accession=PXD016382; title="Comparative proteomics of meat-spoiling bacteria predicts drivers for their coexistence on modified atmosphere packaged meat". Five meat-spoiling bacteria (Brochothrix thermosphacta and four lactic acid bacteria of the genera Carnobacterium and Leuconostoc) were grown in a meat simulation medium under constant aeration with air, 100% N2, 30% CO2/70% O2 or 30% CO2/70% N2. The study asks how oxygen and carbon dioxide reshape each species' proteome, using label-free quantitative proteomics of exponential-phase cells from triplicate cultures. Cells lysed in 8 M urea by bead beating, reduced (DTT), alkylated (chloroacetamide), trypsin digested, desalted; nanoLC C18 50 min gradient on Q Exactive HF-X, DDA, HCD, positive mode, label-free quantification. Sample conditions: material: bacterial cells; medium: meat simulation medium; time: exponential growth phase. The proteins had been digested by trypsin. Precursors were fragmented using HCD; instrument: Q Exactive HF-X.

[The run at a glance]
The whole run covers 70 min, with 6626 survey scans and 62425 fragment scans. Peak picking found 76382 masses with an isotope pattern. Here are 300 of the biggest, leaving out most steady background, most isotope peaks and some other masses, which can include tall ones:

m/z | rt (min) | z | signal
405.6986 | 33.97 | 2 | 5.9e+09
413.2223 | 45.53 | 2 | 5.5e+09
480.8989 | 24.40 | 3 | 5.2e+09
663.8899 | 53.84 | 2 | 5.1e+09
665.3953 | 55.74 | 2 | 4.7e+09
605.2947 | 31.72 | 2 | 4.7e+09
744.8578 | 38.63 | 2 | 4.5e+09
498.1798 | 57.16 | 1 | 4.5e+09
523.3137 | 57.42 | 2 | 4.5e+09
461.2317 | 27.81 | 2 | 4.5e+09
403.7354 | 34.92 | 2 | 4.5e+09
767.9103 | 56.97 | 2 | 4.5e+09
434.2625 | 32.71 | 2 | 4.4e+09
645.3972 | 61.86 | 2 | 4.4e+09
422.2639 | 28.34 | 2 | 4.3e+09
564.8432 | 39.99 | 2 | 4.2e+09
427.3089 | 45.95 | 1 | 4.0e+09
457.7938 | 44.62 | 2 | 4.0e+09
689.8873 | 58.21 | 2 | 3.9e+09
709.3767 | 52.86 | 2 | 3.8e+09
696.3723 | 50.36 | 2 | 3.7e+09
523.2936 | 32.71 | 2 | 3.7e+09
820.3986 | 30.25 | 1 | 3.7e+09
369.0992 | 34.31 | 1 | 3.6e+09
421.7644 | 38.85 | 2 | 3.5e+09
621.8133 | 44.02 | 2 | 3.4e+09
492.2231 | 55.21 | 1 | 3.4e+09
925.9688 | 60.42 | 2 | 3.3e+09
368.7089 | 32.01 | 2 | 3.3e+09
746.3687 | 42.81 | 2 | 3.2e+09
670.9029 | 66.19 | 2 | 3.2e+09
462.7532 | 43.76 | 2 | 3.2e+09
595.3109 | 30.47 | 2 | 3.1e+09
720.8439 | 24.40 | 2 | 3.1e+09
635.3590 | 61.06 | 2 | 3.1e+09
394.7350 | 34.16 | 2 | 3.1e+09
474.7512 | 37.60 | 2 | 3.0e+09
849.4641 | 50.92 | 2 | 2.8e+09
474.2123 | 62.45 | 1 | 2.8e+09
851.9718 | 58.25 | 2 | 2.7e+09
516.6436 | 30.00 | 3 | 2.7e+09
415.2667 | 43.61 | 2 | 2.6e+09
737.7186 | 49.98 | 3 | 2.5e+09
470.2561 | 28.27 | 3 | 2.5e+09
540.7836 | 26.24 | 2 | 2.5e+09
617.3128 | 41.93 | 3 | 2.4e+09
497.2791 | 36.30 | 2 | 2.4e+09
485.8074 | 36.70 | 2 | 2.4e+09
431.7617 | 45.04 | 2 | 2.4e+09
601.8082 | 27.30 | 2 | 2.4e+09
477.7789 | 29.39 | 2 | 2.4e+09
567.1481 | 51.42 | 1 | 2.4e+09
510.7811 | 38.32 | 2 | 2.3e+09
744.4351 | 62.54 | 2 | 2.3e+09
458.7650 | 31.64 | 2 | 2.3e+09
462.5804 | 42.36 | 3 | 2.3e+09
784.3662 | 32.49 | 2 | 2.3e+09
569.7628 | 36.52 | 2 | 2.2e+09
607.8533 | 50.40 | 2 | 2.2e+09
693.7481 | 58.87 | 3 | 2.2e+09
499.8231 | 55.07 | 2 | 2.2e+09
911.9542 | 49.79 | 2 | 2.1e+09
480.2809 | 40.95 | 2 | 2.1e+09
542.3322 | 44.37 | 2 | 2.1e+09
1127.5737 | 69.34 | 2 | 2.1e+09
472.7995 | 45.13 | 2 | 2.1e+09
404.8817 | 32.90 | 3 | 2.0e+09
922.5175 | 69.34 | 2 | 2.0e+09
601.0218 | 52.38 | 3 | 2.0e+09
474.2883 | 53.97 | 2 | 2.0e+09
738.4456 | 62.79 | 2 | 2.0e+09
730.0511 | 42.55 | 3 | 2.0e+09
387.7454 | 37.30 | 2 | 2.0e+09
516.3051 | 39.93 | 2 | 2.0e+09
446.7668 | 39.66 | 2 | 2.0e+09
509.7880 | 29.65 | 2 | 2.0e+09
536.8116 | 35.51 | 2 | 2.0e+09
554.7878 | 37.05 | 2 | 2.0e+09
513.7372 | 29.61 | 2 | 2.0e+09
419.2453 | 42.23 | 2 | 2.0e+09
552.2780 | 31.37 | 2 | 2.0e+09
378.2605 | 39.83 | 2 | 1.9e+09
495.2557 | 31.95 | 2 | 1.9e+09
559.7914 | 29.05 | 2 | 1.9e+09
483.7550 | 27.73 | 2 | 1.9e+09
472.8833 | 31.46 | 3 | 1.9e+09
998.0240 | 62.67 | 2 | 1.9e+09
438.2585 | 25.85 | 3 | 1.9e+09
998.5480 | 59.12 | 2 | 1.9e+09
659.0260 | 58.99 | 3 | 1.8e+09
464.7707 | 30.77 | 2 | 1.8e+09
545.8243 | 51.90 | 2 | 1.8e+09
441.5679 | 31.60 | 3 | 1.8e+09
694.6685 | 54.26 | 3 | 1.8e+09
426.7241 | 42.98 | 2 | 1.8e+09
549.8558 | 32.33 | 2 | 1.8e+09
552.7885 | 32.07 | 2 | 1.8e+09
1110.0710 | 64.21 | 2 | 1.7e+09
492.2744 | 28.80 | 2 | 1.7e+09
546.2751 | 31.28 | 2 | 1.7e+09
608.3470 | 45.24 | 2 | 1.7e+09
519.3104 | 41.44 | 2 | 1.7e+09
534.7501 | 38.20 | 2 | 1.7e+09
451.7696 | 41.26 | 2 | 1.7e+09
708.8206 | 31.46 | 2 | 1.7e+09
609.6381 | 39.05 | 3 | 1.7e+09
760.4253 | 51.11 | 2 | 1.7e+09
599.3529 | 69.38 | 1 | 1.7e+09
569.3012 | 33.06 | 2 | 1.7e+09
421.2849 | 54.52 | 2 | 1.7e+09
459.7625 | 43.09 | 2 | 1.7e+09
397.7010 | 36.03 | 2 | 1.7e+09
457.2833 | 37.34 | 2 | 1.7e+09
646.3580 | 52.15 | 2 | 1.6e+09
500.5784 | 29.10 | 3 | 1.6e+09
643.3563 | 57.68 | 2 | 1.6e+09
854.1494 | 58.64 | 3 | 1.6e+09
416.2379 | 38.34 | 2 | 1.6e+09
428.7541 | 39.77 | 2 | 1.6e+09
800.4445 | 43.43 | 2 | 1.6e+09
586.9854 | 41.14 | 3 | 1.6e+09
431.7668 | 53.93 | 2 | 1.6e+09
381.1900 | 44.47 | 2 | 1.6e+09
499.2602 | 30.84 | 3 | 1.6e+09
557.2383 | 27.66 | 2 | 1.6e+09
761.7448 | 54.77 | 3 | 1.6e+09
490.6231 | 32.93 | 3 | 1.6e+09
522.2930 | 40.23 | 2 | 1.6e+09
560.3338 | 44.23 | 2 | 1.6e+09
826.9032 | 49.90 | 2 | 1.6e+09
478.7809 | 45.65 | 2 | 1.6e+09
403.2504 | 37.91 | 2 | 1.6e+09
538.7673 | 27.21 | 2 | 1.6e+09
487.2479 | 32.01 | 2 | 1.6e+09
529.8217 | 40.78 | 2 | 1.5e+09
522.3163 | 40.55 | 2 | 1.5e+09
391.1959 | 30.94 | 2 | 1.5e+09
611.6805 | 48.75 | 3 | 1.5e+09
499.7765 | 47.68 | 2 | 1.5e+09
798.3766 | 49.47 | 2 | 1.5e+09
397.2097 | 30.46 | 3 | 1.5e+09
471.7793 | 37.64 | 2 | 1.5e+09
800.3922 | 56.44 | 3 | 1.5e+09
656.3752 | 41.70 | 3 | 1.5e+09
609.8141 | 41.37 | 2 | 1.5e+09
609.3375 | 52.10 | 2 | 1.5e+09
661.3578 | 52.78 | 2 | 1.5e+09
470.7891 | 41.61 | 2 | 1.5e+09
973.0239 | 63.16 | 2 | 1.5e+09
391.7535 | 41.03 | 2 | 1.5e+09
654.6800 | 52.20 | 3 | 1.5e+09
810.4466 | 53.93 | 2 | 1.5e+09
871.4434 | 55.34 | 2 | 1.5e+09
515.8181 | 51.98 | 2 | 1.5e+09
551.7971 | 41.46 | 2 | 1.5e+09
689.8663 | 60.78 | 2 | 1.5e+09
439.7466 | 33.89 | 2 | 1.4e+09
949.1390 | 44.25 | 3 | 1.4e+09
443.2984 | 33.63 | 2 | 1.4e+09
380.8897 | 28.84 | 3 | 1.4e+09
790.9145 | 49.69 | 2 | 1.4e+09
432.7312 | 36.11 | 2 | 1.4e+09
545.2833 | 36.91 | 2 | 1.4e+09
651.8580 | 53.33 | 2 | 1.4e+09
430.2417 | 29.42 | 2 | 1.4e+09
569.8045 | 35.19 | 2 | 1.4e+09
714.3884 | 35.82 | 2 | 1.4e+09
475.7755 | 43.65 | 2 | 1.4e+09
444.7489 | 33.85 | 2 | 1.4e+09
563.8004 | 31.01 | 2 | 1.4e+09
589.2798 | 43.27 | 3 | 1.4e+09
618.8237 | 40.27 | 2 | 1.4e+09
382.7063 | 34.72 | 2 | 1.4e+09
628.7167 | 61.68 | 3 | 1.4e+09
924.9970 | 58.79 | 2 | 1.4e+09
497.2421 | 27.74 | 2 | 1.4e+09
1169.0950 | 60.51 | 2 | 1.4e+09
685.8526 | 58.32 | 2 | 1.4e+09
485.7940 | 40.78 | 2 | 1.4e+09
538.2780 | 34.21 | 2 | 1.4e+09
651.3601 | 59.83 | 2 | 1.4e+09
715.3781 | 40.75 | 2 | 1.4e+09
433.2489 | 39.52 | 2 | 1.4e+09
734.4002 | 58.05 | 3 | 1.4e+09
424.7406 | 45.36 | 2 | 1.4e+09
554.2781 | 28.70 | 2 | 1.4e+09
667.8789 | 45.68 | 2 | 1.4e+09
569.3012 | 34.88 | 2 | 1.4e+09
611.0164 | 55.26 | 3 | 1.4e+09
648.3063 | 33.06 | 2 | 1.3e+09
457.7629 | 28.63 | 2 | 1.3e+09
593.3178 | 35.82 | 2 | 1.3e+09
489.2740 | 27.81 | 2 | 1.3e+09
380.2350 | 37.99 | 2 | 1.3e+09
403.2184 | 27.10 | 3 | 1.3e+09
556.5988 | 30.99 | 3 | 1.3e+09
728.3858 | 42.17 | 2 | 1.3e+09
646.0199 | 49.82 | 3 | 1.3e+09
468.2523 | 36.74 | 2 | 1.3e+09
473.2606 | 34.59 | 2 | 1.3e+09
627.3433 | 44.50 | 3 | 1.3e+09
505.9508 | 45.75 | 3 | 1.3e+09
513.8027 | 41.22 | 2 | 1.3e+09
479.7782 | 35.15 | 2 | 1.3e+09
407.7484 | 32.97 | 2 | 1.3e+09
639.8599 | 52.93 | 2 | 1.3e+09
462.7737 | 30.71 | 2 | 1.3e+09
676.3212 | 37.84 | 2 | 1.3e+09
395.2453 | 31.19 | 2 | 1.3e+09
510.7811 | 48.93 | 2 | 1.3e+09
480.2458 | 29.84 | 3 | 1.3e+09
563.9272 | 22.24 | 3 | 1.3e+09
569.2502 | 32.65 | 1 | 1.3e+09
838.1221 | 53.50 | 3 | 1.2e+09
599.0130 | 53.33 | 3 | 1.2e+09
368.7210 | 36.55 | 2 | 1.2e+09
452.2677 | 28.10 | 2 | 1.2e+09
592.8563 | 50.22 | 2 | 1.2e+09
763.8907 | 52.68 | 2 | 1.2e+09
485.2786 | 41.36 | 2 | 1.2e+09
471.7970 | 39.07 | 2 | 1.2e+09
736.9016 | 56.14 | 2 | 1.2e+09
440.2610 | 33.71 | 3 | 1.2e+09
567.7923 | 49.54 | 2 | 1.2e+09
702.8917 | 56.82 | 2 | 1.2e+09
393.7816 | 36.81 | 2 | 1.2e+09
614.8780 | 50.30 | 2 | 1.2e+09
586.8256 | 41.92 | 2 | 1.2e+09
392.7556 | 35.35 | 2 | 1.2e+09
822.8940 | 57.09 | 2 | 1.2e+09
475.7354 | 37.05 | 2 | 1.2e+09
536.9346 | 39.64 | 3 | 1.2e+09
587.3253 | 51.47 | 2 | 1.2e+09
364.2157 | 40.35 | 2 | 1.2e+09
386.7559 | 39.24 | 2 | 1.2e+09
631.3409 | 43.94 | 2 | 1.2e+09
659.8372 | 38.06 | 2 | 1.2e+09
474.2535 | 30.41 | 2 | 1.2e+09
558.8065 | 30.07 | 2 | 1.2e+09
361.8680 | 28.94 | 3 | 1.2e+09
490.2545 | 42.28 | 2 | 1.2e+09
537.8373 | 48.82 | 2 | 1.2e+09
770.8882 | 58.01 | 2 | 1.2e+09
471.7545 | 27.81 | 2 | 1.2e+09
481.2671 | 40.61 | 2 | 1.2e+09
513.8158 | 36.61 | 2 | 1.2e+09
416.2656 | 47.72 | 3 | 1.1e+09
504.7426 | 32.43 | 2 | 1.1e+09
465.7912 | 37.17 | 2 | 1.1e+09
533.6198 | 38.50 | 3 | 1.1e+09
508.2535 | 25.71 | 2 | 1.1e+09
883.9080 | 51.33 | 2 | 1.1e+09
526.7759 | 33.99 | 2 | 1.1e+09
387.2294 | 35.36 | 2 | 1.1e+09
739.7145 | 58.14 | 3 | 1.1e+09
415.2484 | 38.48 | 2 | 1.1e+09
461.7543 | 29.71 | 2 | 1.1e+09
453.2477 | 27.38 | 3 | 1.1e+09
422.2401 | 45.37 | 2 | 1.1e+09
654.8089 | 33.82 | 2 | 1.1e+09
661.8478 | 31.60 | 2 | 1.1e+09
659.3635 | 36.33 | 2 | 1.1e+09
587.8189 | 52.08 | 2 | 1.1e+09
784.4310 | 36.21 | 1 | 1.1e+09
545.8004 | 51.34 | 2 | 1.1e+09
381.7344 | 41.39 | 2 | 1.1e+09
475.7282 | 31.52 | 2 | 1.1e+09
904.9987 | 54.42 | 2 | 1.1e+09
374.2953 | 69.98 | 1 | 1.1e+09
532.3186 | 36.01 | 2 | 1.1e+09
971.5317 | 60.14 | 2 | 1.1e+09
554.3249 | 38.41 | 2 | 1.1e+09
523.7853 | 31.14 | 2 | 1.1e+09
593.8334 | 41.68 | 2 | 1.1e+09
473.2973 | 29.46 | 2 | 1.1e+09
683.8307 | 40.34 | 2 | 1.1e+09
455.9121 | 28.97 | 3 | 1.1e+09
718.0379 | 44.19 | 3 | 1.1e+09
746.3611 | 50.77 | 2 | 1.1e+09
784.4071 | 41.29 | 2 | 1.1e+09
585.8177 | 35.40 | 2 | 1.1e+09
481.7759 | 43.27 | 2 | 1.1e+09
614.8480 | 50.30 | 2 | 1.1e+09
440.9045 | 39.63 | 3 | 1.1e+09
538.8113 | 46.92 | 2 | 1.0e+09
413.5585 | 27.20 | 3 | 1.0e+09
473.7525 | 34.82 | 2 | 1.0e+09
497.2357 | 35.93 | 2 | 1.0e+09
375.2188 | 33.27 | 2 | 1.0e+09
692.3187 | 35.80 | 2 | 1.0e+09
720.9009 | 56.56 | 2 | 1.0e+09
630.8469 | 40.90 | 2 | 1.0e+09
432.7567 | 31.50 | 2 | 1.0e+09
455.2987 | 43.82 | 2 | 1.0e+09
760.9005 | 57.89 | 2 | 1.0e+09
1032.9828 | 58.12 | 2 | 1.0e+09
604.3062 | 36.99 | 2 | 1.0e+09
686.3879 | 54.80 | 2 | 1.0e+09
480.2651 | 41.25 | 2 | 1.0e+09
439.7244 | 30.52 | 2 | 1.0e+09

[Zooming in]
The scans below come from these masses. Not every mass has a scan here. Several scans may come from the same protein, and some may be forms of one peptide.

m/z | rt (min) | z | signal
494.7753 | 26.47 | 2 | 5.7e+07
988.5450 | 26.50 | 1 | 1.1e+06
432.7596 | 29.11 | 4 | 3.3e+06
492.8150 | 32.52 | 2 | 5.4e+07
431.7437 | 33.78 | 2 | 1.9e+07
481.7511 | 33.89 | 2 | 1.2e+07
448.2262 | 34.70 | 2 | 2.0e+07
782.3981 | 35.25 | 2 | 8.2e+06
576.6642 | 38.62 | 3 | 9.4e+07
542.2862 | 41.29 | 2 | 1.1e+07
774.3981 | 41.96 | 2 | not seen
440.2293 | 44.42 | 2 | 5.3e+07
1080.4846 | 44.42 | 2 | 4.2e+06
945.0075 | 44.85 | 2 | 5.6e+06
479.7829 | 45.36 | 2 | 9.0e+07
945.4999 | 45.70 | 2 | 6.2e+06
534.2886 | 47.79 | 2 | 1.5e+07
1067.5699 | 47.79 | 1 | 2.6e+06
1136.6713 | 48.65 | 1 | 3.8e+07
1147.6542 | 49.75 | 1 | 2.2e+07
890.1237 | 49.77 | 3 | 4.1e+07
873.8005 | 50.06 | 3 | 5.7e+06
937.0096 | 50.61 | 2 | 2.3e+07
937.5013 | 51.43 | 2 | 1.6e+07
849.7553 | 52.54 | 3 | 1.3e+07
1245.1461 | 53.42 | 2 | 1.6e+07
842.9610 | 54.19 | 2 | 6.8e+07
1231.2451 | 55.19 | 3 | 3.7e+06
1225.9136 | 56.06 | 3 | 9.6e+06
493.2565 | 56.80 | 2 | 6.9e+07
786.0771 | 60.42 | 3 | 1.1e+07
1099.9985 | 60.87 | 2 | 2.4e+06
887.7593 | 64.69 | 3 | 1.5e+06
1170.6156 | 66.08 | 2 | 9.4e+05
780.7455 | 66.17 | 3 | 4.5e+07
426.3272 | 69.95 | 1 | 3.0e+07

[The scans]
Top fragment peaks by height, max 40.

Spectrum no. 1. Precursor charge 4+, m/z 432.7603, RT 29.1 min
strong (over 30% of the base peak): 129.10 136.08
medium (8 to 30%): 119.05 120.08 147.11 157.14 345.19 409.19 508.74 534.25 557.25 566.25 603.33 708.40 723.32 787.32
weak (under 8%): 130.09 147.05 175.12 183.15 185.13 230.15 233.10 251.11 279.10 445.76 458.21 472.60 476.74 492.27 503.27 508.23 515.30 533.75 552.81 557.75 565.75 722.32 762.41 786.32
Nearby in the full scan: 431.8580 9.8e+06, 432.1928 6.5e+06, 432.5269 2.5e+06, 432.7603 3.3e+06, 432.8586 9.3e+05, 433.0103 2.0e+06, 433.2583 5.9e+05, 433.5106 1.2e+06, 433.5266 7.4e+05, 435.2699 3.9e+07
Best match: ALKPLTVDKGKEDSVK
Confidence: very high
Protein: serine-type D-Ala-D-Ala carboxypeptidase (RAK27_15080, A0AAW9K5Y1)
Peaks accounted for:
147.11  y1
762.41  y7
445.76  y8^2
503.27  y9^2
552.81  y10^2
603.33  y11^2
708.40  y13^2
472.60  y13^3
515.30  y14^3
185.13  b2
129.10  y1-18
130.09  y1-17
157.14  a2

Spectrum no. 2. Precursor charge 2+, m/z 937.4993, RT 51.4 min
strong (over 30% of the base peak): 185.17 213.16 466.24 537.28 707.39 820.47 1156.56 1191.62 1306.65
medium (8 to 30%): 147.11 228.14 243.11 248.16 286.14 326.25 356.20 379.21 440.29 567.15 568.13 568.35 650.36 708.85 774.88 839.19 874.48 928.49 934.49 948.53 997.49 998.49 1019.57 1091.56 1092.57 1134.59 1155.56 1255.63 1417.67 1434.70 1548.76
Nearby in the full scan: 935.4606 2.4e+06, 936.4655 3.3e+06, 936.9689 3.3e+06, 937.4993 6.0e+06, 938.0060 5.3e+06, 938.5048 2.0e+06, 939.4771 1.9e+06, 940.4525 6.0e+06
Best match: VLLNQN(+0.98)GDAQLGIASMTK
Confidence: very high
Protein: serine-type D-Ala-D-Ala carboxypeptidase (RAK27_15080, A0AAW9K5Y1)
Peaks accounted for:
147.11  y1
248.16  y2
379.21  y3
466.24  y4
537.28  y5
650.36  y6
707.39  y7
820.47  y8
948.53  y9
1019.57  y10
1134.59  y11
1191.62  y12
1306.65  y13
1434.70  y14
1548.76  y15
774.88  y15^2
213.16  b2
326.25  b3
440.29  b4
568.35  b5
1417.67  y14-17
708.85  y14-18^2
185.17  a2
928.49  p-18^2
228.14  internal LN
243.11  internal NQ
356.20  internal LNQ

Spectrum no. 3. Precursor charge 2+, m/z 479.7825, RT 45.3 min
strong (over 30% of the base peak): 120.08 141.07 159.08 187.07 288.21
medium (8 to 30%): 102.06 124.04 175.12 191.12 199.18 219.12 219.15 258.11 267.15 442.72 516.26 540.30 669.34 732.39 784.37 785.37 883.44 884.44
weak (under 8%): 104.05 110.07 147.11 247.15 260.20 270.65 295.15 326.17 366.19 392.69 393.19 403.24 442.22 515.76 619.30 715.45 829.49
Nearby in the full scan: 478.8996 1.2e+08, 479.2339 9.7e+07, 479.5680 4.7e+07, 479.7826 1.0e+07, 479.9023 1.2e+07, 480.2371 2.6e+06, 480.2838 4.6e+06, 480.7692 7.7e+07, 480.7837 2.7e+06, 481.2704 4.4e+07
Best match: LIIDEDLK
Confidence: low
Protein: serine-type D-Ala-D-Ala carboxypeptidase (RAK27_15080, A0AAW9K5Y1), if the peptide is right
Peaks accounted for:
147.11  y1
260.20  y2
619.30  y5
732.39  y6
199.18  a2

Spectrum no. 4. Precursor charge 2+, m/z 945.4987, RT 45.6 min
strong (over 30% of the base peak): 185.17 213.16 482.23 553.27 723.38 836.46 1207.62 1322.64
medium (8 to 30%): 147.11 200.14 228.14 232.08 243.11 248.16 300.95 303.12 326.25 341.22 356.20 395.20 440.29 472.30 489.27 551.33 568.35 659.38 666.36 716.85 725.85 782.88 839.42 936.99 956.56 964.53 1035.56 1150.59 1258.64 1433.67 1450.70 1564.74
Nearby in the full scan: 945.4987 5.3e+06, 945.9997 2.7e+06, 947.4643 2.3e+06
Relative to scan 2, this peptide measures about 16.00 Da heavier. Recurring here: scan 2's b2, b3, b4, b5, y1 and y2. Moved by the same mass: that scan's y3 to 395.20, y4 to 482.23, y5 to 553.27, y6 to 666.36, y7 to 723.38.
Best match: VLLNQN(+0.98)GDAQLGIASM(+15.99)TK
Confidence: very high
Protein: serine-type D-Ala-D-Ala carboxypeptidase (RAK27_15080, A0AAW9K5Y1)
Peaks accounted for:
147.11  y1
248.16  y2
395.20  y3
482.23  y4
553.27  y5
666.36  y6
723.38  y7
836.46  y8
964.53  y9
1035.56  y10
1150.59  y11
1207.62  y12
1322.64  y13
1450.70  y14
725.85  y14^2
1564.74  y15
782.88  y15^2
839.42  y16^2
213.16  b2
326.25  b3
440.29  b4
568.35  b5
489.27  y5-64
659.38  y7-64
1258.64  y13-64
1433.67  y14-17
716.85  y14-18^2
185.17  a2
936.99  p-17^2
200.14  internal LN-28
228.14  internal LN
243.11  internal NQ
341.22  internal LLN
356.20  internal LNQ

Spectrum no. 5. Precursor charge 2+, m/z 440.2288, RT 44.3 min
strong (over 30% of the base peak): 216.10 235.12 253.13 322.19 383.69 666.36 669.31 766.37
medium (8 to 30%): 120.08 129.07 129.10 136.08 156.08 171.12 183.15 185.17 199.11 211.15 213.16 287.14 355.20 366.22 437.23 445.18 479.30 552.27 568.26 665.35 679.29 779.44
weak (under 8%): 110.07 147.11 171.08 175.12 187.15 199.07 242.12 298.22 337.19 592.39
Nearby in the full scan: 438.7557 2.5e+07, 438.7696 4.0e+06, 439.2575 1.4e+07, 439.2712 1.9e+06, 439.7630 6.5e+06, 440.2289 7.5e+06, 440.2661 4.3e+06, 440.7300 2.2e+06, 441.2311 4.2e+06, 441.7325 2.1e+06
Best match: IPTMDFR
Confidence: very high
Protein: serine-type D-Ala-D-Ala carboxypeptidase (RAK27_15080, A0AAW9K5Y1)
Peaks accounted for:
175.12  y1
322.19  y2
568.26  y4
669.31  y5
766.37  y6
383.69  y6^2
211.15  b2
183.15  a2
445.18  internal PTMD
120.08  immonium F

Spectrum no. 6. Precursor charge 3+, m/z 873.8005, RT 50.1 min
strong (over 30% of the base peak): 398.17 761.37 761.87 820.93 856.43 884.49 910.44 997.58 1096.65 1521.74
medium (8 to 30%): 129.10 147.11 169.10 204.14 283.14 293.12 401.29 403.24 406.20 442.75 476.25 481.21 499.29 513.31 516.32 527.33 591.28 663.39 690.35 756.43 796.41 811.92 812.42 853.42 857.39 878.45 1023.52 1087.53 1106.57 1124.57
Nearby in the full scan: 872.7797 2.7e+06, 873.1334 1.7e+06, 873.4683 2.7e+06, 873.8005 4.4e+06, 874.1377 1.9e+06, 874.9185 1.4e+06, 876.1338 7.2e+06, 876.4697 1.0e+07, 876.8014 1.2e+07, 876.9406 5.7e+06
Best match: KGLEVGTAQIVPANDTLGYVDGSQGK with an M+2 precursor
Confidence: very high
Protein: serine-type D-Ala-D-Ala carboxypeptidase (RAK27_15080, A0AAW9K5Y1)
Peaks accounted for:
147.11  y1
204.14  y2
476.25  y5
591.28  y6
690.35  y7
853.42  y8
910.44  y9
1023.52  y10
1124.57  y11
1521.74  y15
761.37  y15^2
527.33  b5
756.43  b8
884.49  b9
442.75  b9^2
997.58  b10
499.29  b10^2
1096.65  b11
129.10  y1-18
1106.57  y11-18
169.10  b2-17
283.14  internal PAN
398.17  internal PAND
761.87  y15^2 iso1

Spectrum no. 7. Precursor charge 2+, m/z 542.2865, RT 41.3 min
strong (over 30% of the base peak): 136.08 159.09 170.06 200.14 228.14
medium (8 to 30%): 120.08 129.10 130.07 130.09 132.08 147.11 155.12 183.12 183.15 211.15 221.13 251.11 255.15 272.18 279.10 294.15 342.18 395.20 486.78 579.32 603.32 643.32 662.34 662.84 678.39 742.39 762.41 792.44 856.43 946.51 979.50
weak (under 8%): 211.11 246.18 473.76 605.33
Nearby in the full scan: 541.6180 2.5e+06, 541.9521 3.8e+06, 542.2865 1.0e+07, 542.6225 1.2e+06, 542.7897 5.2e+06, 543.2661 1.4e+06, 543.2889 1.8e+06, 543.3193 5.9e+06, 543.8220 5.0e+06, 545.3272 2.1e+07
Best match: NLNVTFTM(+15.99)K
Confidence: very high
Protein: serine-type D-Ala-D-Ala carboxypeptidase (RAK27_15080, A0AAW9K5Y1)
Peaks accounted for:
147.11  y1
294.15  y2
395.20  y3
643.32  y5
742.39  y6
856.43  y7
228.14  b2
342.18  b3
129.10  y1-18
130.09  y1-17
579.32  y5-64
678.39  y6-64
792.44  y7-64
211.11  b2-17
200.14  a2
120.08  immonium F

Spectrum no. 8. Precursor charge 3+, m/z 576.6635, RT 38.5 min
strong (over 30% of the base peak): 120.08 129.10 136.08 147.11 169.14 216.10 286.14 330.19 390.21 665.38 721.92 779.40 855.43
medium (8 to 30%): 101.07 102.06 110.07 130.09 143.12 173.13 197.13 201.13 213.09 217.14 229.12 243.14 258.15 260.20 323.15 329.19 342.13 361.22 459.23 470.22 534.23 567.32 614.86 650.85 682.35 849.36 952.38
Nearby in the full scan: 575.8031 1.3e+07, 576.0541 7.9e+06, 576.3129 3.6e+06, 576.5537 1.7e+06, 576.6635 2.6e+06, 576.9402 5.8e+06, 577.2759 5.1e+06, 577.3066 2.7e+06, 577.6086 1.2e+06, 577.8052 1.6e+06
Best match: DGLLTSDNKIEAPVKK
Confidence: high
Protein: serine-type D-Ala-D-Ala carboxypeptidase (RAK27_15080, A0AAW9K5Y1)
Peaks accounted for:
147.11  y1
614.86  y11^2
665.38  y12^2
721.92  y13^2
286.14  b3
129.10  y1-18
130.09  y1-17
258.15  a3
102.06  immonium E

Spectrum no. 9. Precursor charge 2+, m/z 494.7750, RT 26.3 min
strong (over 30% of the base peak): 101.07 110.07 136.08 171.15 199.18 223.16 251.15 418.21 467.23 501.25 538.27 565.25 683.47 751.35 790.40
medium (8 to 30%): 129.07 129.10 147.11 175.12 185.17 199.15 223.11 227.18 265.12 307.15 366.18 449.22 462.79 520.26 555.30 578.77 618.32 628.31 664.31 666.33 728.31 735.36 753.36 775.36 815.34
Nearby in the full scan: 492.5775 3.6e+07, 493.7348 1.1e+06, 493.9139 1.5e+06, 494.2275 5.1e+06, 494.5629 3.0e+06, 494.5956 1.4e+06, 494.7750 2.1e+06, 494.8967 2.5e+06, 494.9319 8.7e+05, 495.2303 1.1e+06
Best match: VVTENAVEK
Confidence: high
Protein: serine-type D-Ala-D-Ala carboxypeptidase (RAK27_15080, A0AAW9K5Y1)
Peaks accounted for:
147.11  y1
790.40  y7
199.15  b2
171.15  a2

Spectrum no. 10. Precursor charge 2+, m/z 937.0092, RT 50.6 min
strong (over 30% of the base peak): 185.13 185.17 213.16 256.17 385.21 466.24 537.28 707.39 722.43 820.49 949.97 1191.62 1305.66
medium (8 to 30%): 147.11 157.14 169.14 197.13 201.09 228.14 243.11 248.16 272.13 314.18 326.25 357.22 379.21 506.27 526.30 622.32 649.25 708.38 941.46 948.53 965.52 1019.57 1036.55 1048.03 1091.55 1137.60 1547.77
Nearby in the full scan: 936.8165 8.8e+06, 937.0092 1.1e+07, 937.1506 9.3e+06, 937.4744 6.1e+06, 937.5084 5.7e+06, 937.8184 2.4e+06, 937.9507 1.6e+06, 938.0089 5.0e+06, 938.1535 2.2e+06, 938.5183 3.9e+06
Relative to scan 2, this peptide measures about 0.98 Da lighter. Recurring here: scan 2's y2, y3, y4, y5, y7, y9, y10 and y12. Moved by the same mass: scan 2's y13 to 1305.66, y15 to 1547.77.
Best match: VLLNQNGDAQLGIASMTK
Confidence: very high
Protein: serine-type D-Ala-D-Ala carboxypeptidase (RAK27_15080, A0AAW9K5Y1)
Peaks accounted for:
147.11  y1
248.16  y2
379.21  y3
466.24  y4
537.28  y5
707.39  y7
948.53  y9
1019.57  y10
1191.62  y12
1305.66  y13
1547.77  y15
213.16  b2
326.25  b3
185.17  a2
157.14  internal IA-28
185.13  internal IA
228.14  internal LN
243.11  internal NQ

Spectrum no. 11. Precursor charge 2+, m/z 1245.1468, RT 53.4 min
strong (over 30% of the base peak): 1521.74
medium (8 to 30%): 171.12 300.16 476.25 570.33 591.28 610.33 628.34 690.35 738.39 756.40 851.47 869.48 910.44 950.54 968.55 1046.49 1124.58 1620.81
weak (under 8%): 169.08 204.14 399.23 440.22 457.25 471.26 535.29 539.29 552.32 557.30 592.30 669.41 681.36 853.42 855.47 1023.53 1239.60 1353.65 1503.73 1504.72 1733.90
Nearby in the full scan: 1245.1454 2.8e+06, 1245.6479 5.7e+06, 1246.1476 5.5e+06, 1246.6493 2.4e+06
Best match: GLEVGTAQIVPANDTLGYVDGSQGK
Confidence: very high
Protein: serine-type D-Ala-D-Ala carboxypeptidase (RAK27_15080, A0AAW9K5Y1)
Peaks accounted for:
204.14  y2
476.25  y5
591.28  y6
690.35  y7
853.42  y8
910.44  y9
1023.53  y10
1124.58  y11
1239.60  y12
1353.65  y13
1521.74  y15
1620.81  y16
1733.90  y17
171.12  b2
300.16  b3
399.23  b4
557.30  b6
628.34  b7
756.40  b8
869.48  b9
968.55  b10
1503.73  y15-18
1504.72  y15-17
539.29  b6-18
610.33  b7-18
738.39  b8-18
851.47  b9-18
950.54  b10-18

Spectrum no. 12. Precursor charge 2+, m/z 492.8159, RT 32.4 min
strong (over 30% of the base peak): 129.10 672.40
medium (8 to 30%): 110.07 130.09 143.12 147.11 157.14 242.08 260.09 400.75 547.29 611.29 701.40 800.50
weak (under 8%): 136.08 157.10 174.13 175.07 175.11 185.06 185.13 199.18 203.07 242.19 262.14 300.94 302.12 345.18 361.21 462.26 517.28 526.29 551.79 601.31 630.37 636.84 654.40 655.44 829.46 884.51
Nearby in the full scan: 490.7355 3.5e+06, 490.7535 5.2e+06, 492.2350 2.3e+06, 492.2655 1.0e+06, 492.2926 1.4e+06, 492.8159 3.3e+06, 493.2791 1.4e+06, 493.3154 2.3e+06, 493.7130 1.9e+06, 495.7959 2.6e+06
Best match: ALKPLTVDK
Confidence: very high
Protein: serine-type D-Ala-D-Ala carboxypeptidase (RAK27_15080, A0AAW9K5Y1)
Peaks accounted for:
147.11  y1
262.14  y2
361.21  y3
462.26  y4
672.40  y6
800.50  y7
400.75  y7^2
185.13  b2
129.10  y1-18
130.09  y1-17
157.14  a2
526.29  internal PLTVD

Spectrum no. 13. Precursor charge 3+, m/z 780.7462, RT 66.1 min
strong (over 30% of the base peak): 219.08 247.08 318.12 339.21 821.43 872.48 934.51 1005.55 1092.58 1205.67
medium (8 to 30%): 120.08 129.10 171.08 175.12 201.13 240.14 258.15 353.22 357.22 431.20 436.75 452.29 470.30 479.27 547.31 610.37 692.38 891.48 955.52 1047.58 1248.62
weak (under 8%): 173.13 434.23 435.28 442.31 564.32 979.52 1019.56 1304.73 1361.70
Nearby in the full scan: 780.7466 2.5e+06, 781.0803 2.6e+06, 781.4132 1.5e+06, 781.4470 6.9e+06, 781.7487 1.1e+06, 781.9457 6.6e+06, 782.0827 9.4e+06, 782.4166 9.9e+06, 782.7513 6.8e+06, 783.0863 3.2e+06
Best match: DMAIVAQHLLNDFPEVLDTAK
Confidence: high
Protein: serine-type D-Ala-D-Ala carboxypeptidase (RAK27_15080, A0AAW9K5Y1)
Peaks accounted for:
434.23  y4
547.31  y5
872.48  y8
436.75  y8^2
1019.56  y9
1248.62  y11
1361.70  y12
955.52  y17^2
1047.58  y19^2
247.08  b2
318.12  b3
431.20  b4
979.52  b9
129.10  y1-18
201.13  y2-17
219.08  a2
120.08  immonium F

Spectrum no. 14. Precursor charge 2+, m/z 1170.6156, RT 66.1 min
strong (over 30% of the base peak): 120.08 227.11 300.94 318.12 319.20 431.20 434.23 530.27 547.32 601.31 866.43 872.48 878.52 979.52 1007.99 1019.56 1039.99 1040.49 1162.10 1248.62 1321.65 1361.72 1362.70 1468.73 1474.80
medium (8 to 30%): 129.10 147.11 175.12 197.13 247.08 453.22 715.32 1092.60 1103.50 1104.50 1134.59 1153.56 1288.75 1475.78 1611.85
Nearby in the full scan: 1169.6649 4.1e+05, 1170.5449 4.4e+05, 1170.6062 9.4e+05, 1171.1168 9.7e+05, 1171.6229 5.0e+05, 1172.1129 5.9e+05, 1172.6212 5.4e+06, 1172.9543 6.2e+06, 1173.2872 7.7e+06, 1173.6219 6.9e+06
The same neutral mass as scan 13, in a different charge state and at about the same time. Recurring here: scan 13's b4, b9, y4, y5, y8, y9, y11 and y12.
Best match: DMAIVAQHLLNDFPEVLDTAK
Confidence: very high
Protein: serine-type D-Ala-D-Ala carboxypeptidase (RAK27_15080, A0AAW9K5Y1)
Peaks accounted for:
147.11  y1
319.20  y3
434.23  y4
547.32  y5
872.48  y8
1019.56  y9
1134.59  y10
1248.62  y11
1361.72  y12
1474.80  y13
1611.85  y14
247.08  b2
318.12  b3
431.20  b4
530.27  b5
601.31  b6
866.43  b8
979.52  b9
1092.60  b10
129.10  y1-18
1162.10  p-17^2
227.11  internal PE
120.08  immonium F

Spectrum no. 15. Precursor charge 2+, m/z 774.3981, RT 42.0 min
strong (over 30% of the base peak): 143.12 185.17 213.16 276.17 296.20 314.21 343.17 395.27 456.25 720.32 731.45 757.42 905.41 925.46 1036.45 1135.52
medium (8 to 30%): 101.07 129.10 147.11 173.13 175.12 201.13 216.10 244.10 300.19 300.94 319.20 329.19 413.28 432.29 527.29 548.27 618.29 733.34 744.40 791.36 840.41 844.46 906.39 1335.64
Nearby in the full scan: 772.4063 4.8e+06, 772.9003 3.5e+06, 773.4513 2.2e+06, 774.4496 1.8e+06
Best match: VITVVMNAGDGETNK
Confidence: very high
Protein: serine-type D-Ala-D-Ala carboxypeptidase (RAK27_15080, A0AAW9K5Y1)
Peaks accounted for:
147.11  y1
548.27  y5
720.32  y7
791.36  y8
905.41  y9
1036.45  y10
1135.52  y11
1335.64  y13
213.16  b2
314.21  b3
413.28  b4
129.10  y1-18
296.20  b3-18
395.27  b4-18
185.17  a2
173.13  internal TV-28
201.13  internal TV
216.10  internal TN
244.10  internal AGD
300.19  internal TVV

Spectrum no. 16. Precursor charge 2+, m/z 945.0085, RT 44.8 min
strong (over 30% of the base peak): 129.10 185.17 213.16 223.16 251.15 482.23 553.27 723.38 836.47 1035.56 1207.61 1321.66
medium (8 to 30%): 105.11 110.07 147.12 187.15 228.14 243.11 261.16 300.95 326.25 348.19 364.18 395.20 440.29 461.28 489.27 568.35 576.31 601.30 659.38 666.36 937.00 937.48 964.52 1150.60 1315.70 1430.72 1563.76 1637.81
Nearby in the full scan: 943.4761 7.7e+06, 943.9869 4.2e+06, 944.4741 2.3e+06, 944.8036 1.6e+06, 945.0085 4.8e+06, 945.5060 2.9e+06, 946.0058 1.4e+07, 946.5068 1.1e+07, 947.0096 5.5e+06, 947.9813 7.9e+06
Compared with scan 4, the neutral mass is about 0.98 Da lighter. The peaks in common include that scan's y5, y6, y7, y8, y9, y10, y11 and y12. Moved by the same mass: that scan's y13 to 1321.66, y15 to 1563.76.
Best match: VLLNQNGDAQLGIASM(+15.99)TK
Confidence: very high
Protein: serine-type D-Ala-D-Ala carboxypeptidase (RAK27_15080, A0AAW9K5Y1)
Peaks accounted for:
147.12  y1
395.20  y3
482.23  y4
553.27  y5
666.36  y6
723.38  y7
836.47  y8
964.52  y9
1035.56  y10
1150.60  y11
1207.61  y12
1321.66  y13
1563.76  y15
213.16  b2
326.25  b3
440.29  b4
568.35  b5
129.10  y1-18
489.27  y5-64
659.38  y7-64
185.17  a2
228.14  internal LN
243.11  internal NQ
Likely co-fragmented peptide: TRDIDVTTSNLVDISNK (2+, m/z 946.01): y2 261.16, y3 348.19, y4 461.28, y5 576.31, b5 601.30, b12 1315.70, b13 1430.72

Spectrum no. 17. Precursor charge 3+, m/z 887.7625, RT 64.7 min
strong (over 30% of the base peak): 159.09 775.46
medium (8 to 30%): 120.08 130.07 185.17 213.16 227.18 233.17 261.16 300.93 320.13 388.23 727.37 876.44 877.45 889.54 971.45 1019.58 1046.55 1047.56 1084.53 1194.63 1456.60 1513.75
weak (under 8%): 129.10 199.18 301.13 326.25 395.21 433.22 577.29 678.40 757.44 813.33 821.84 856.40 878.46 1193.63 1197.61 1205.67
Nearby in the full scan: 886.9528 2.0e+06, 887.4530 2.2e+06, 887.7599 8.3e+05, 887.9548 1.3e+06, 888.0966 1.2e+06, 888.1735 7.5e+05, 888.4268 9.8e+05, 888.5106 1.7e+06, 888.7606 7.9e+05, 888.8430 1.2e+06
Best match: GTEDEIHMENWNWMLPGLIYGR
Confidence: low
Protein: serine-type D-Ala-D-Ala carboxypeptidase (RAK27_15080, A0AAW9K5Y1), if the peptide is right
Peaks accounted for:
395.21  y3
678.40  y6
775.46  y7
388.23  y7^2
1019.58  y9
1205.67  y10
1456.60  b12
821.84  b13^2
813.33  b13-17^2
159.09  immonium W
Likely co-fragmented peptide: IFGDFFGLGEISDVEK (2+, m/z 886.95): b2 261.16, b4 433.22, y5 577.29, y8 876.44, y10 1046.55

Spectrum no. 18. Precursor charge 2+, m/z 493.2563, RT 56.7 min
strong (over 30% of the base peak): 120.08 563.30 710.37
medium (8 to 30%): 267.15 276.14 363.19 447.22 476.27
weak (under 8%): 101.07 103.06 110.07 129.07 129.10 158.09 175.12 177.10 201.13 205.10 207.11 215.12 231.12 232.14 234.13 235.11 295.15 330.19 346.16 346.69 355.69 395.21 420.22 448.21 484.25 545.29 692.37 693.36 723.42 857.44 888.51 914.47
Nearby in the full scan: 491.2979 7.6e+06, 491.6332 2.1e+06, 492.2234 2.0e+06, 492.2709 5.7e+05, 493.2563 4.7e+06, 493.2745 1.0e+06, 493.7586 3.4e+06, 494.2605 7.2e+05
Best match: AGFFSLMGR
Confidence: very high
Protein: serine-type D-Ala-D-Ala carboxypeptidase (RAK27_15080, A0AAW9K5Y1)
Peaks accounted for:
175.12  y1
232.14  y2
363.19  y3
476.27  y4
563.30  y5
710.37  y6
355.69  y6^2
857.44  y7
914.47  y8
129.07  b2
276.14  b3
158.09  y1-17
215.12  y2-17
346.16  y3-17
545.29  y5-18
692.37  y6-18
346.69  y6-18^2
420.22  y7-18^2
101.07  a2
484.25  p-18^2
177.10  internal GF-28
201.13  internal SL
205.10  internal GF
207.11  internal FS-28
235.11  internal FS
267.15  internal FF-28
295.15  internal FF
120.08  immonium F

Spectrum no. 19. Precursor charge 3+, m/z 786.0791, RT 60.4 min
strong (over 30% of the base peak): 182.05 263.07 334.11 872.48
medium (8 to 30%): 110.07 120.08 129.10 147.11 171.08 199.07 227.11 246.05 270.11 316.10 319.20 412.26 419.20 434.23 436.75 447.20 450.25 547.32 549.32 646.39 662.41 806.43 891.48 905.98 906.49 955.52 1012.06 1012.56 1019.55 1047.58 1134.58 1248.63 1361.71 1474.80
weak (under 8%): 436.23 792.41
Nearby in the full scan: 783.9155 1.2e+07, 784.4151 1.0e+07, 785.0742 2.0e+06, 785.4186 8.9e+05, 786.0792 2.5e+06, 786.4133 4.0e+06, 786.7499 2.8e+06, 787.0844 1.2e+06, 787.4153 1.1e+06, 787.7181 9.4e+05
Against scan 13, this peptide measures about 16.00 Da heavier. The peaks in common include that scan's y5, y8, y8^2, y9, y11, y12, y17^2 and y19^2. Shifted by that mass: that scan's b2 to 263.07, b3 to 334.11, b4 to 447.20.
Best match: DM(+15.99)AIVAQHLLNDFPEVLDTAK
Confidence: very high
Protein: serine-type D-Ala-D-Ala carboxypeptidase (RAK27_15080, A0AAW9K5Y1)
Peaks accounted for:
147.11  y1
319.20  y3
434.23  y4
547.32  y5
646.39  y6
872.48  y8
436.75  y8^2
1019.55  y9
1134.58  y10
1248.63  y11
1361.71  y12
1474.80  y13
806.43  y14^2
905.98  y16^2
955.52  y17^2
1012.06  y18^2
1047.58  y19^2
263.07  b2
334.11  b3
447.20  b4
129.10  y1-18
199.07  b2-64
270.11  b3-64
316.10  b3-18
419.20  a4
227.11  internal PE
412.26  internal IVAQ
436.23  internal VAQH
450.25  internal AQHL
110.07  immonium H
120.08  immonium F
906.49  y16^2 iso1
1012.56  y18^2 iso1

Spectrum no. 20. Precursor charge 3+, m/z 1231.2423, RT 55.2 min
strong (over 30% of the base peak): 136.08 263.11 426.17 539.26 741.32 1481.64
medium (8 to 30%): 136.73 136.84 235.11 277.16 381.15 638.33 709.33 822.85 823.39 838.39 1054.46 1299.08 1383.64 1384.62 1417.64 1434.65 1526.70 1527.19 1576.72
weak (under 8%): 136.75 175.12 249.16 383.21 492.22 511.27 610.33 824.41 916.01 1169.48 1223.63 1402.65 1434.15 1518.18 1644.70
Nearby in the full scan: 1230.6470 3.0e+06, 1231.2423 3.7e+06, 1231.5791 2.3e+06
Best match: DFYLVNATGLTN(+0.98)SDLHGNIYPGSADTDENTM(+15.99)TAR with an M+1 precursor
Confidence: very low
Not ruled out: DFYLVNATGLTNSDLHGN(+0.98)IYPGSADTDENTM(+15.99)TAR with an M+1 precursor (very low); DFYLVN(+0.98)ATGLTNSDLHGNIYPGSADTDENTM(+15.99)TAR with an M+1 precursor (very low)
Protein: serine-type D-Ala-D-Ala carboxypeptidase (RAK27_15080, A0AAW9K5Y1)
Peaks accounted for (best match):
175.12  y1
709.33  y6
838.39  y7
1054.46  y9
1169.48  y10
1481.64  y14
741.32  y14^2
1644.70  y15
822.85  y15^2
1299.08  y24^2
1434.65  y27^2
1527.19  y29^2
1576.72  y30^2
263.11  b2
426.17  b3
539.26  b4
638.33  b5
1417.64  y14-64
1402.65  y27-64^2
1518.18  y29-18^2
235.11  a2
610.33  a5
249.16  internal YL-28
277.16  internal YL
136.08  immonium Y

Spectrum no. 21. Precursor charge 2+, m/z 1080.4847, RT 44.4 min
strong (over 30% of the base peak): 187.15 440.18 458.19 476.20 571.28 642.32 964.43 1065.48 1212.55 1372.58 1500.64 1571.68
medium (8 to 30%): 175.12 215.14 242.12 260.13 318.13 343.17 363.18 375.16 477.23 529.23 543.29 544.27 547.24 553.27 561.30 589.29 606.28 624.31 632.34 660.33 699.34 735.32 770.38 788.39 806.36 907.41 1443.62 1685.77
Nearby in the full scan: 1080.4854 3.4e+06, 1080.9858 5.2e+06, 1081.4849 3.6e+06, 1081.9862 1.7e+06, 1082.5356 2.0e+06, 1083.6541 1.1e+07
Best match: TGTTDIAGAC(+57.02)FTGTAEENGMR
Confidence: very high
Protein: serine-type D-Ala-D-Ala carboxypeptidase (RAK27_15080, A0AAW9K5Y1)
Peaks accounted for:
175.12  y1
363.18  y3
477.23  y4
606.28  y5
735.32  y6
806.36  y7
907.41  y8
964.43  y9
1065.48  y10
1212.55  y11
1372.58  y12
1443.62  y13
1500.64  y14
1571.68  y15
260.13  b3
476.20  b5
589.29  b6
660.33  b7
788.39  b9
242.12  b3-18
343.17  b4-18
458.19  b5-18
571.28  b6-18
642.32  b7-18
699.34  b8-18
770.38  b9-18
561.30  a6
632.34  a7
318.13  internal TTD
375.16  internal GTTD

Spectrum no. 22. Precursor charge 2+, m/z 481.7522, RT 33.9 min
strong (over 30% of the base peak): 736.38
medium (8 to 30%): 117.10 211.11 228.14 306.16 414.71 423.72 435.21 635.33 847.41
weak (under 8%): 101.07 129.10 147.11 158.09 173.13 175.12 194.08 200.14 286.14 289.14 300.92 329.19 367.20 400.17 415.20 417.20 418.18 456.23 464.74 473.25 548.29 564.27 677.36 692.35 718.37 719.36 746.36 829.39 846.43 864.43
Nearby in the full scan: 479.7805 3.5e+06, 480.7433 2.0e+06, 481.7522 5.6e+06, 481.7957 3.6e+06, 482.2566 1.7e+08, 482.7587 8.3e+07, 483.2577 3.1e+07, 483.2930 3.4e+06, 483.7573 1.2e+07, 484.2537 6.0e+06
Best match: not identified

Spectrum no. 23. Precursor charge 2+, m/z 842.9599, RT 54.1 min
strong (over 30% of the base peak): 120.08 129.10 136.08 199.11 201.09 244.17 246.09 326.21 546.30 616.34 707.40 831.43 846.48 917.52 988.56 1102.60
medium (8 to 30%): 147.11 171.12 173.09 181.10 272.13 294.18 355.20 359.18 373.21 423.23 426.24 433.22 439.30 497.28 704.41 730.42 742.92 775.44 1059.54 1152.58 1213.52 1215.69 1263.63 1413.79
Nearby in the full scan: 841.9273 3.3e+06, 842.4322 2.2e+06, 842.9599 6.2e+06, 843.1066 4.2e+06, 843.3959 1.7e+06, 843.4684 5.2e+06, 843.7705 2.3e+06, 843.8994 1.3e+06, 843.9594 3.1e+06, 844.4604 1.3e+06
Best match: AEAPTINAAAAFAIEPK
Confidence: very high
Protein: serine-type D-Ala-D-Ala carboxypeptidase (RAK27_15080, A0AAW9K5Y1)
Peaks accounted for:
147.11  y1
244.17  y2
373.21  y3
704.41  y6
775.44  y7
846.48  y8
917.52  y9
988.56  y10
1102.60  y11
1215.69  y12
1413.79  y14
707.40  y14^2
742.92  y15^2
201.09  b2
272.13  b3
129.10  y1-18
355.20  y3-18
173.09  a2
171.12  internal PT-28
181.10  internal PT-18
199.11  internal PT
426.24  internal PTIN
497.28  internal PTINA
120.08  immonium F

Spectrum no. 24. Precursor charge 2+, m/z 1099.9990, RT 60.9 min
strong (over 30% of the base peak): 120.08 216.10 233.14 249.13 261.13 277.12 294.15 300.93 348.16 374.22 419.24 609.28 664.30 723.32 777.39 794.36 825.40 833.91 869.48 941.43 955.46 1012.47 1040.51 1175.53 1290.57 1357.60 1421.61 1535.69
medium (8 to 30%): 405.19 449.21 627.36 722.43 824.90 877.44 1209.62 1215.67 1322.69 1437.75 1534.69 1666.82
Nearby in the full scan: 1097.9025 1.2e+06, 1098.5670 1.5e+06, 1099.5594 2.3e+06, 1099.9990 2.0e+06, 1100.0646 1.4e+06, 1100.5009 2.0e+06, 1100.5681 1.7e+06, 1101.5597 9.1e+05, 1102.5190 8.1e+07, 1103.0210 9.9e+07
Best match: FEATSQIMDYAFANWEM(+15.99)K with an M+1 precursor
Confidence: very high
Protein: serine-type D-Ala-D-Ala carboxypeptidase (RAK27_15080, A0AAW9K5Y1)
Peaks accounted for:
294.15  y2
609.28  y4
723.32  y5
794.36  y6
941.43  y7
1012.47  y8
1175.53  y9
1290.57  y10
1421.61  y11
1534.69  y12
277.12  b2
348.16  b3
449.21  b4
664.30  b6
777.39  b7
405.19  y3-18
877.44  y7-64
1357.60  y11-64
249.13  a2
216.10  internal SQ
120.08  immonium F
1535.69  y12 iso1

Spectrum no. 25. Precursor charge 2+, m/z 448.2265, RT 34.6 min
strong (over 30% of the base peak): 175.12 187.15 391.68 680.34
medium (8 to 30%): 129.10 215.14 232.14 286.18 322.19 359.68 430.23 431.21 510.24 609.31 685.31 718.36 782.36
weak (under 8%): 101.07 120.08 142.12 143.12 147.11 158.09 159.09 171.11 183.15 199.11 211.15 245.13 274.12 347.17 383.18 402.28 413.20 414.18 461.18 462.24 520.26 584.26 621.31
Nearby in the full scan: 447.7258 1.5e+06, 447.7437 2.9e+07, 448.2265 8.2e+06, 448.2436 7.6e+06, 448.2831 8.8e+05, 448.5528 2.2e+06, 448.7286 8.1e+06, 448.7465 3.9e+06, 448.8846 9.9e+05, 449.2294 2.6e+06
Against scan 5, this peptide measures about 16.00 Da heavier. The peaks in common include that scan's b2, y1 and y2. Moved by the same mass, divided by the ion's charge: that scan's y4 to 584.26, y5 to 685.31, y6 to 782.36, y6^2 to 391.68.
Best match: IPTM(+15.99)DFR
Confidence: very high
Protein: serine-type D-Ala-D-Ala carboxypeptidase (RAK27_15080, A0AAW9K5Y1)
Peaks accounted for:
175.12  y1
322.19  y2
584.26  y4
685.31  y5
782.36  y6
391.68  y6^2
211.15  b2
158.09  y1-17
520.26  y4-64
621.31  y5-64
718.36  y6-64
359.68  y6-64^2
183.15  a2
461.18  internal PTM(+15.99)D
120.08  immonium F

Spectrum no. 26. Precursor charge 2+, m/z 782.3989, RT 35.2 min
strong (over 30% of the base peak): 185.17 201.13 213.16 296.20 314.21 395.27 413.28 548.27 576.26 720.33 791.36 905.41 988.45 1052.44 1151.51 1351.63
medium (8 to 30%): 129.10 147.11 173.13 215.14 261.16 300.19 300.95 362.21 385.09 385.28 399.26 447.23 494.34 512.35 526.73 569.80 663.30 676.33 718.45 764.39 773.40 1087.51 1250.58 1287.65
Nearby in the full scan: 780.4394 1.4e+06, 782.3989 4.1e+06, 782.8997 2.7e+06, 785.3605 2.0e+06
Against scan 15, the neutral mass is about 16.00 Da heavier. The peaks in common include scan 15's b2, b3, b4, y1, y5, y7, y8 and y9. Moved by the same mass: that scan's y10 to 1052.44, y11 to 1151.51, y13 to 1351.63.
Best match: VITVVM(+15.99)NAGDGETNK
Confidence: very high
Protein: serine-type D-Ala-D-Ala carboxypeptidase (RAK27_15080, A0AAW9K5Y1)
Peaks accounted for:
147.11  y1
261.16  y2
362.21  y3
548.27  y5
663.30  y6
720.33  y7
791.36  y8
905.41  y9
1052.44  y10
526.73  y10^2
1151.51  y11
576.26  y11^2
1250.58  y12
1351.63  y13
676.33  y13^2
213.16  b2
314.21  b3
413.28  b4
512.35  b5
129.10  y1-18
988.45  y10-64
1087.51  y11-64
296.20  b3-18
395.27  b4-18
494.34  b5-18
185.17  a2
385.28  a4
173.13  internal TV-28
201.13  internal TV
215.14  internal IT
300.19  internal TVV
447.23  internal TVVM(+15.99)

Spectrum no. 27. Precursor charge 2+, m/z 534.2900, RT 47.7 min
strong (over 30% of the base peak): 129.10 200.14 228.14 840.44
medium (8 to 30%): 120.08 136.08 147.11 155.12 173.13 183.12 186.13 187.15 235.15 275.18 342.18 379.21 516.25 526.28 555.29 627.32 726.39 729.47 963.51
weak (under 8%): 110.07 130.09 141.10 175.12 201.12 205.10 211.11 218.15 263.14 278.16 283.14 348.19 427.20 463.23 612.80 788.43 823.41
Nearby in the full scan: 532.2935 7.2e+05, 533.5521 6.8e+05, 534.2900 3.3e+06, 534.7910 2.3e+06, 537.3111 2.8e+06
Relative to scan 7, the neutral mass is about 15.99 Da lighter. Shared peaks include scan 7's b2, b3 and y1. Moved by the same mass: scan 7's y2 to 278.16, y3 to 379.21, y5 to 627.32, y6 to 726.39, y7 to 840.44.
Best match: NLNVTFTMK
Confidence: very high
Protein: serine-type D-Ala-D-Ala carboxypeptidase (RAK27_15080, A0AAW9K5Y1)
Peaks accounted for:
147.11  y1
278.16  y2
379.21  y3
526.28  y4
627.32  y5
726.39  y6
840.44  y7
228.14  b2
342.18  b3
129.10  y1-18
130.09  y1-17
823.41  y7-17
211.11  b2-17
200.14  a2
173.13  internal VT-28
183.12  internal VT-18
201.12  internal VT
120.08  immonium F

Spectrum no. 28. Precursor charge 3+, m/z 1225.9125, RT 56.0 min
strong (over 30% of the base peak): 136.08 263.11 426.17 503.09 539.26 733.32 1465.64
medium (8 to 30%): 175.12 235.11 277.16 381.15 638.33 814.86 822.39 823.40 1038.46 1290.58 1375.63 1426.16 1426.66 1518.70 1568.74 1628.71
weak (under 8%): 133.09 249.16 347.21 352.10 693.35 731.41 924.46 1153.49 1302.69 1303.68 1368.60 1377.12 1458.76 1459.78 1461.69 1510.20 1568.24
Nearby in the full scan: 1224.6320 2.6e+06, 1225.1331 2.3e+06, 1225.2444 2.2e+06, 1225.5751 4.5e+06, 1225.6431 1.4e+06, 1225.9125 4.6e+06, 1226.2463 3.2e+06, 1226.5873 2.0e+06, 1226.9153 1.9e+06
Best match: DFYLVNATGLTNSDLHGNIYPGSADTDENTMTAR with an M+2 precursor
Confidence: very high
Protein: serine-type D-Ala-D-Ala carboxypeptidase (RAK27_15080, A0AAW9K5Y1)
Peaks accounted for:
175.12  y1
347.21  y3
693.35  y6
822.39  y7
1038.46  y9
1153.49  y10
1368.60  y13
1465.64  y14
733.32  y14^2
1628.71  y15
814.86  y15^2
1290.58  y24^2
1375.63  y26^2
1426.16  y27^2
1461.69  y28^2
1518.70  y29^2
1568.24  y30^2
263.11  b2
426.17  b3
539.26  b4
638.33  b5
823.40  b7
924.46  b8
1510.20  y29-17^2
235.11  a2
249.16  internal YL-28
277.16  internal YL
136.08  immonium Y
1426.66  y27^2 iso1
1568.74  y30^2 iso1

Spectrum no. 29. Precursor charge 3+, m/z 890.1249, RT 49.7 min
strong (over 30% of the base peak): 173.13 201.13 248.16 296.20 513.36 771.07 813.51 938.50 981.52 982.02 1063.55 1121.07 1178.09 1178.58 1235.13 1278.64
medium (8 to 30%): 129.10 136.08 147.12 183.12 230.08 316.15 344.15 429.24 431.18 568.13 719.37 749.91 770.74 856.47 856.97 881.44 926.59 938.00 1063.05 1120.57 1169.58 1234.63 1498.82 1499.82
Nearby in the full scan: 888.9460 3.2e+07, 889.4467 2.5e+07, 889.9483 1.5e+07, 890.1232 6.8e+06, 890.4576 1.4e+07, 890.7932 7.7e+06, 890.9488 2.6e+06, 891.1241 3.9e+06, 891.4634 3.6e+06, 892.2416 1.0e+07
Best match: LSIDDYSYNVSQNNELSNVPLRK
Confidence: very high
Protein: serine-type D-Ala-D-Ala carboxypeptidase (RAK27_15080, A0AAW9K5Y1)
Peaks accounted for:
147.12  y1
513.36  y4
813.51  y7
926.59  y8
1498.82  y13
749.91  y13^2
856.47  y15^2
938.00  y16^2
981.52  y17^2
1063.05  y18^2
1120.57  y19^2
1178.09  y20^2
1234.63  y21^2
201.13  b2
429.24  b4
129.10  y1-18
183.12  b2-18
296.20  b3-18
173.13  a2
344.15  internal IDD
431.18  internal SIDD
136.08  immonium Y
856.97  y15^2 iso1
938.50  y16^2 iso1
982.02  y17^2 iso1
1063.55  y18^2 iso1
1121.07  y19^2 iso1
1178.58  y20^2 iso1
1235.13  y21^2 iso1
1499.82  y13 iso1

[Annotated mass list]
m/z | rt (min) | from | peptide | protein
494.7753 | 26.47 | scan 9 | VVTENAVEK | serine-type D-Ala-D-Ala carboxypeptidase (A0AAW9K5Y1)
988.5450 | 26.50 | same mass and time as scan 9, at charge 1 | VVTENAVEK | serine-type D-Ala-D-Ala carboxypeptidase (A0AAW9K5Y1)
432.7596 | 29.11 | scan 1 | ALKPLTVDKGKEDSVK | serine-type D-Ala-D-Ala carboxypeptidase (A0AAW9K5Y1)
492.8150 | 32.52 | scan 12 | ALKPLTVDK | serine-type D-Ala-D-Ala carboxypeptidase (A0AAW9K5Y1)
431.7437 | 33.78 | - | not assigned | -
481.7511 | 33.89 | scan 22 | not assigned | -
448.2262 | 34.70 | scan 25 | IPTM(+15.99)DFR | serine-type D-Ala-D-Ala carboxypeptidase (A0AAW9K5Y1)
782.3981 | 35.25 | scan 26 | VITVVM(+15.99)NAGDGETNK | serine-type D-Ala-D-Ala carboxypeptidase (A0AAW9K5Y1)
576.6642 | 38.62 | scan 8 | DGLLTSDNKIEAPVKK | serine-type D-Ala-D-Ala carboxypeptidase (A0AAW9K5Y1)
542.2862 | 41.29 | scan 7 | NLNVTFTM(+15.99)K | serine-type D-Ala-D-Ala carboxypeptidase (A0AAW9K5Y1)
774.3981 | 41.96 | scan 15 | VITVVMNAGDGETNK | serine-type D-Ala-D-Ala carboxypeptidase (A0AAW9K5Y1)
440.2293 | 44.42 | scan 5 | IPTMDFR | serine-type D-Ala-D-Ala carboxypeptidase (A0AAW9K5Y1)
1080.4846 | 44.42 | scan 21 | TGTTDIAGAC(+57.02)FTGTAEENGMR | serine-type D-Ala-D-Ala carboxypeptidase (A0AAW9K5Y1)
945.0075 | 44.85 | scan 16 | VLLNQNGDAQLGIASM(+15.99)TK | serine-type D-Ala-D-Ala carboxypeptidase (A0AAW9K5Y1)
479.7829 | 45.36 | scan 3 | LIIDEDLK (uncertain) | serine-type D-Ala-D-Ala carboxypeptidase (A0AAW9K5Y1), if the peptide is right
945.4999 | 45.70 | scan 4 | VLLNQN(+0.98)GDAQLGIASM(+15.99)TK | serine-type D-Ala-D-Ala carboxypeptidase (A0AAW9K5Y1)
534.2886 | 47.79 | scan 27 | NLNVTFTMK | serine-type D-Ala-D-Ala carboxypeptidase (A0AAW9K5Y1)
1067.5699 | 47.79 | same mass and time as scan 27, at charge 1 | NLNVTFTMK | serine-type D-Ala-D-Ala carboxypeptidase (A0AAW9K5Y1)
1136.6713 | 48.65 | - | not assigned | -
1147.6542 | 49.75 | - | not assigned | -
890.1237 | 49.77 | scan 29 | LSIDDYSYNVSQNNELSNVPLRK | serine-type D-Ala-D-Ala carboxypeptidase (A0AAW9K5Y1)
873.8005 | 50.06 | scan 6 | KGLEVGTAQIVPANDTLGYVDGSQGK with an M+2 precursor | serine-type D-Ala-D-Ala carboxypeptidase (A0AAW9K5Y1)
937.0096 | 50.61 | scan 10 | VLLNQNGDAQLGIASMTK | serine-type D-Ala-D-Ala carboxypeptidase (A0AAW9K5Y1)
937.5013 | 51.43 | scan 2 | VLLNQN(+0.98)GDAQLGIASMTK | serine-type D-Ala-D-Ala carboxypeptidase (A0AAW9K5Y1)
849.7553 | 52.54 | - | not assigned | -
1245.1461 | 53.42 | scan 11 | GLEVGTAQIVPANDTLGYVDGSQGK | serine-type D-Ala-D-Ala carboxypeptidase (A0AAW9K5Y1)
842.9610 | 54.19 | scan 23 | AEAPTINAAAAFAIEPK | serine-type D-Ala-D-Ala carboxypeptidase (A0AAW9K5Y1)
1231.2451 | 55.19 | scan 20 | DFYLVNATGLTN(+0.98)SDLHGNIYPGSADTDENTM(+15.99)TAR with an M+1 precursor (uncertain) | serine-type D-Ala-D-Ala carboxypeptidase (A0AAW9K5Y1)
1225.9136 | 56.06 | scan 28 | DFYLVNATGLTNSDLHGNIYPGSADTDENTMTAR with an M+2 precursor | serine-type D-Ala-D-Ala carboxypeptidase (A0AAW9K5Y1)
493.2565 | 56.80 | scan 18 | AGFFSLMGR | serine-type D-Ala-D-Ala carboxypeptidase (A0AAW9K5Y1)
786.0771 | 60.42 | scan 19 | DM(+15.99)AIVAQHLLNDFPEVLDTAK | serine-type D-Ala-D-Ala carboxypeptidase (A0AAW9K5Y1)
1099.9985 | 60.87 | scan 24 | FEATSQIMDYAFANWEM(+15.99)K with an M+1 precursor | serine-type D-Ala-D-Ala carboxypeptidase (A0AAW9K5Y1)
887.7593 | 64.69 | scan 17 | GTEDEIHMENWNWMLPGLIYGR (uncertain) | serine-type D-Ala-D-Ala carboxypeptidase (A0AAW9K5Y1), if the peptide is right
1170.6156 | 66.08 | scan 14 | DMAIVAQHLLNDFPEVLDTAK | serine-type D-Ala-D-Ala carboxypeptidase (A0AAW9K5Y1)
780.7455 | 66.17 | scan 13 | DMAIVAQHLLNDFPEVLDTAK | serine-type D-Ala-D-Ala carboxypeptidase (A0AAW9K5Y1)
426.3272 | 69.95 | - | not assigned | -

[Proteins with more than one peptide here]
- Scans 1, 2, 4, 5, 6, 7, 8, 9, 10, 11, 12, 13, 14, 15, 16, 18, 19, 20, 21, 23, 24, 25, 26, 27, 28 and 29: 17 peptides of serine-type D-Ala-D-Ala carboxypeptidase (RAK27_15080, A0AAW9K5Y1). These scans cover residues 34-50, 54-71, 93-115, 166-227, 258-293, 297-314, 325-340, 359-408 and 412-429 of its 439 residues. Scans 3 and 17 may belong here too.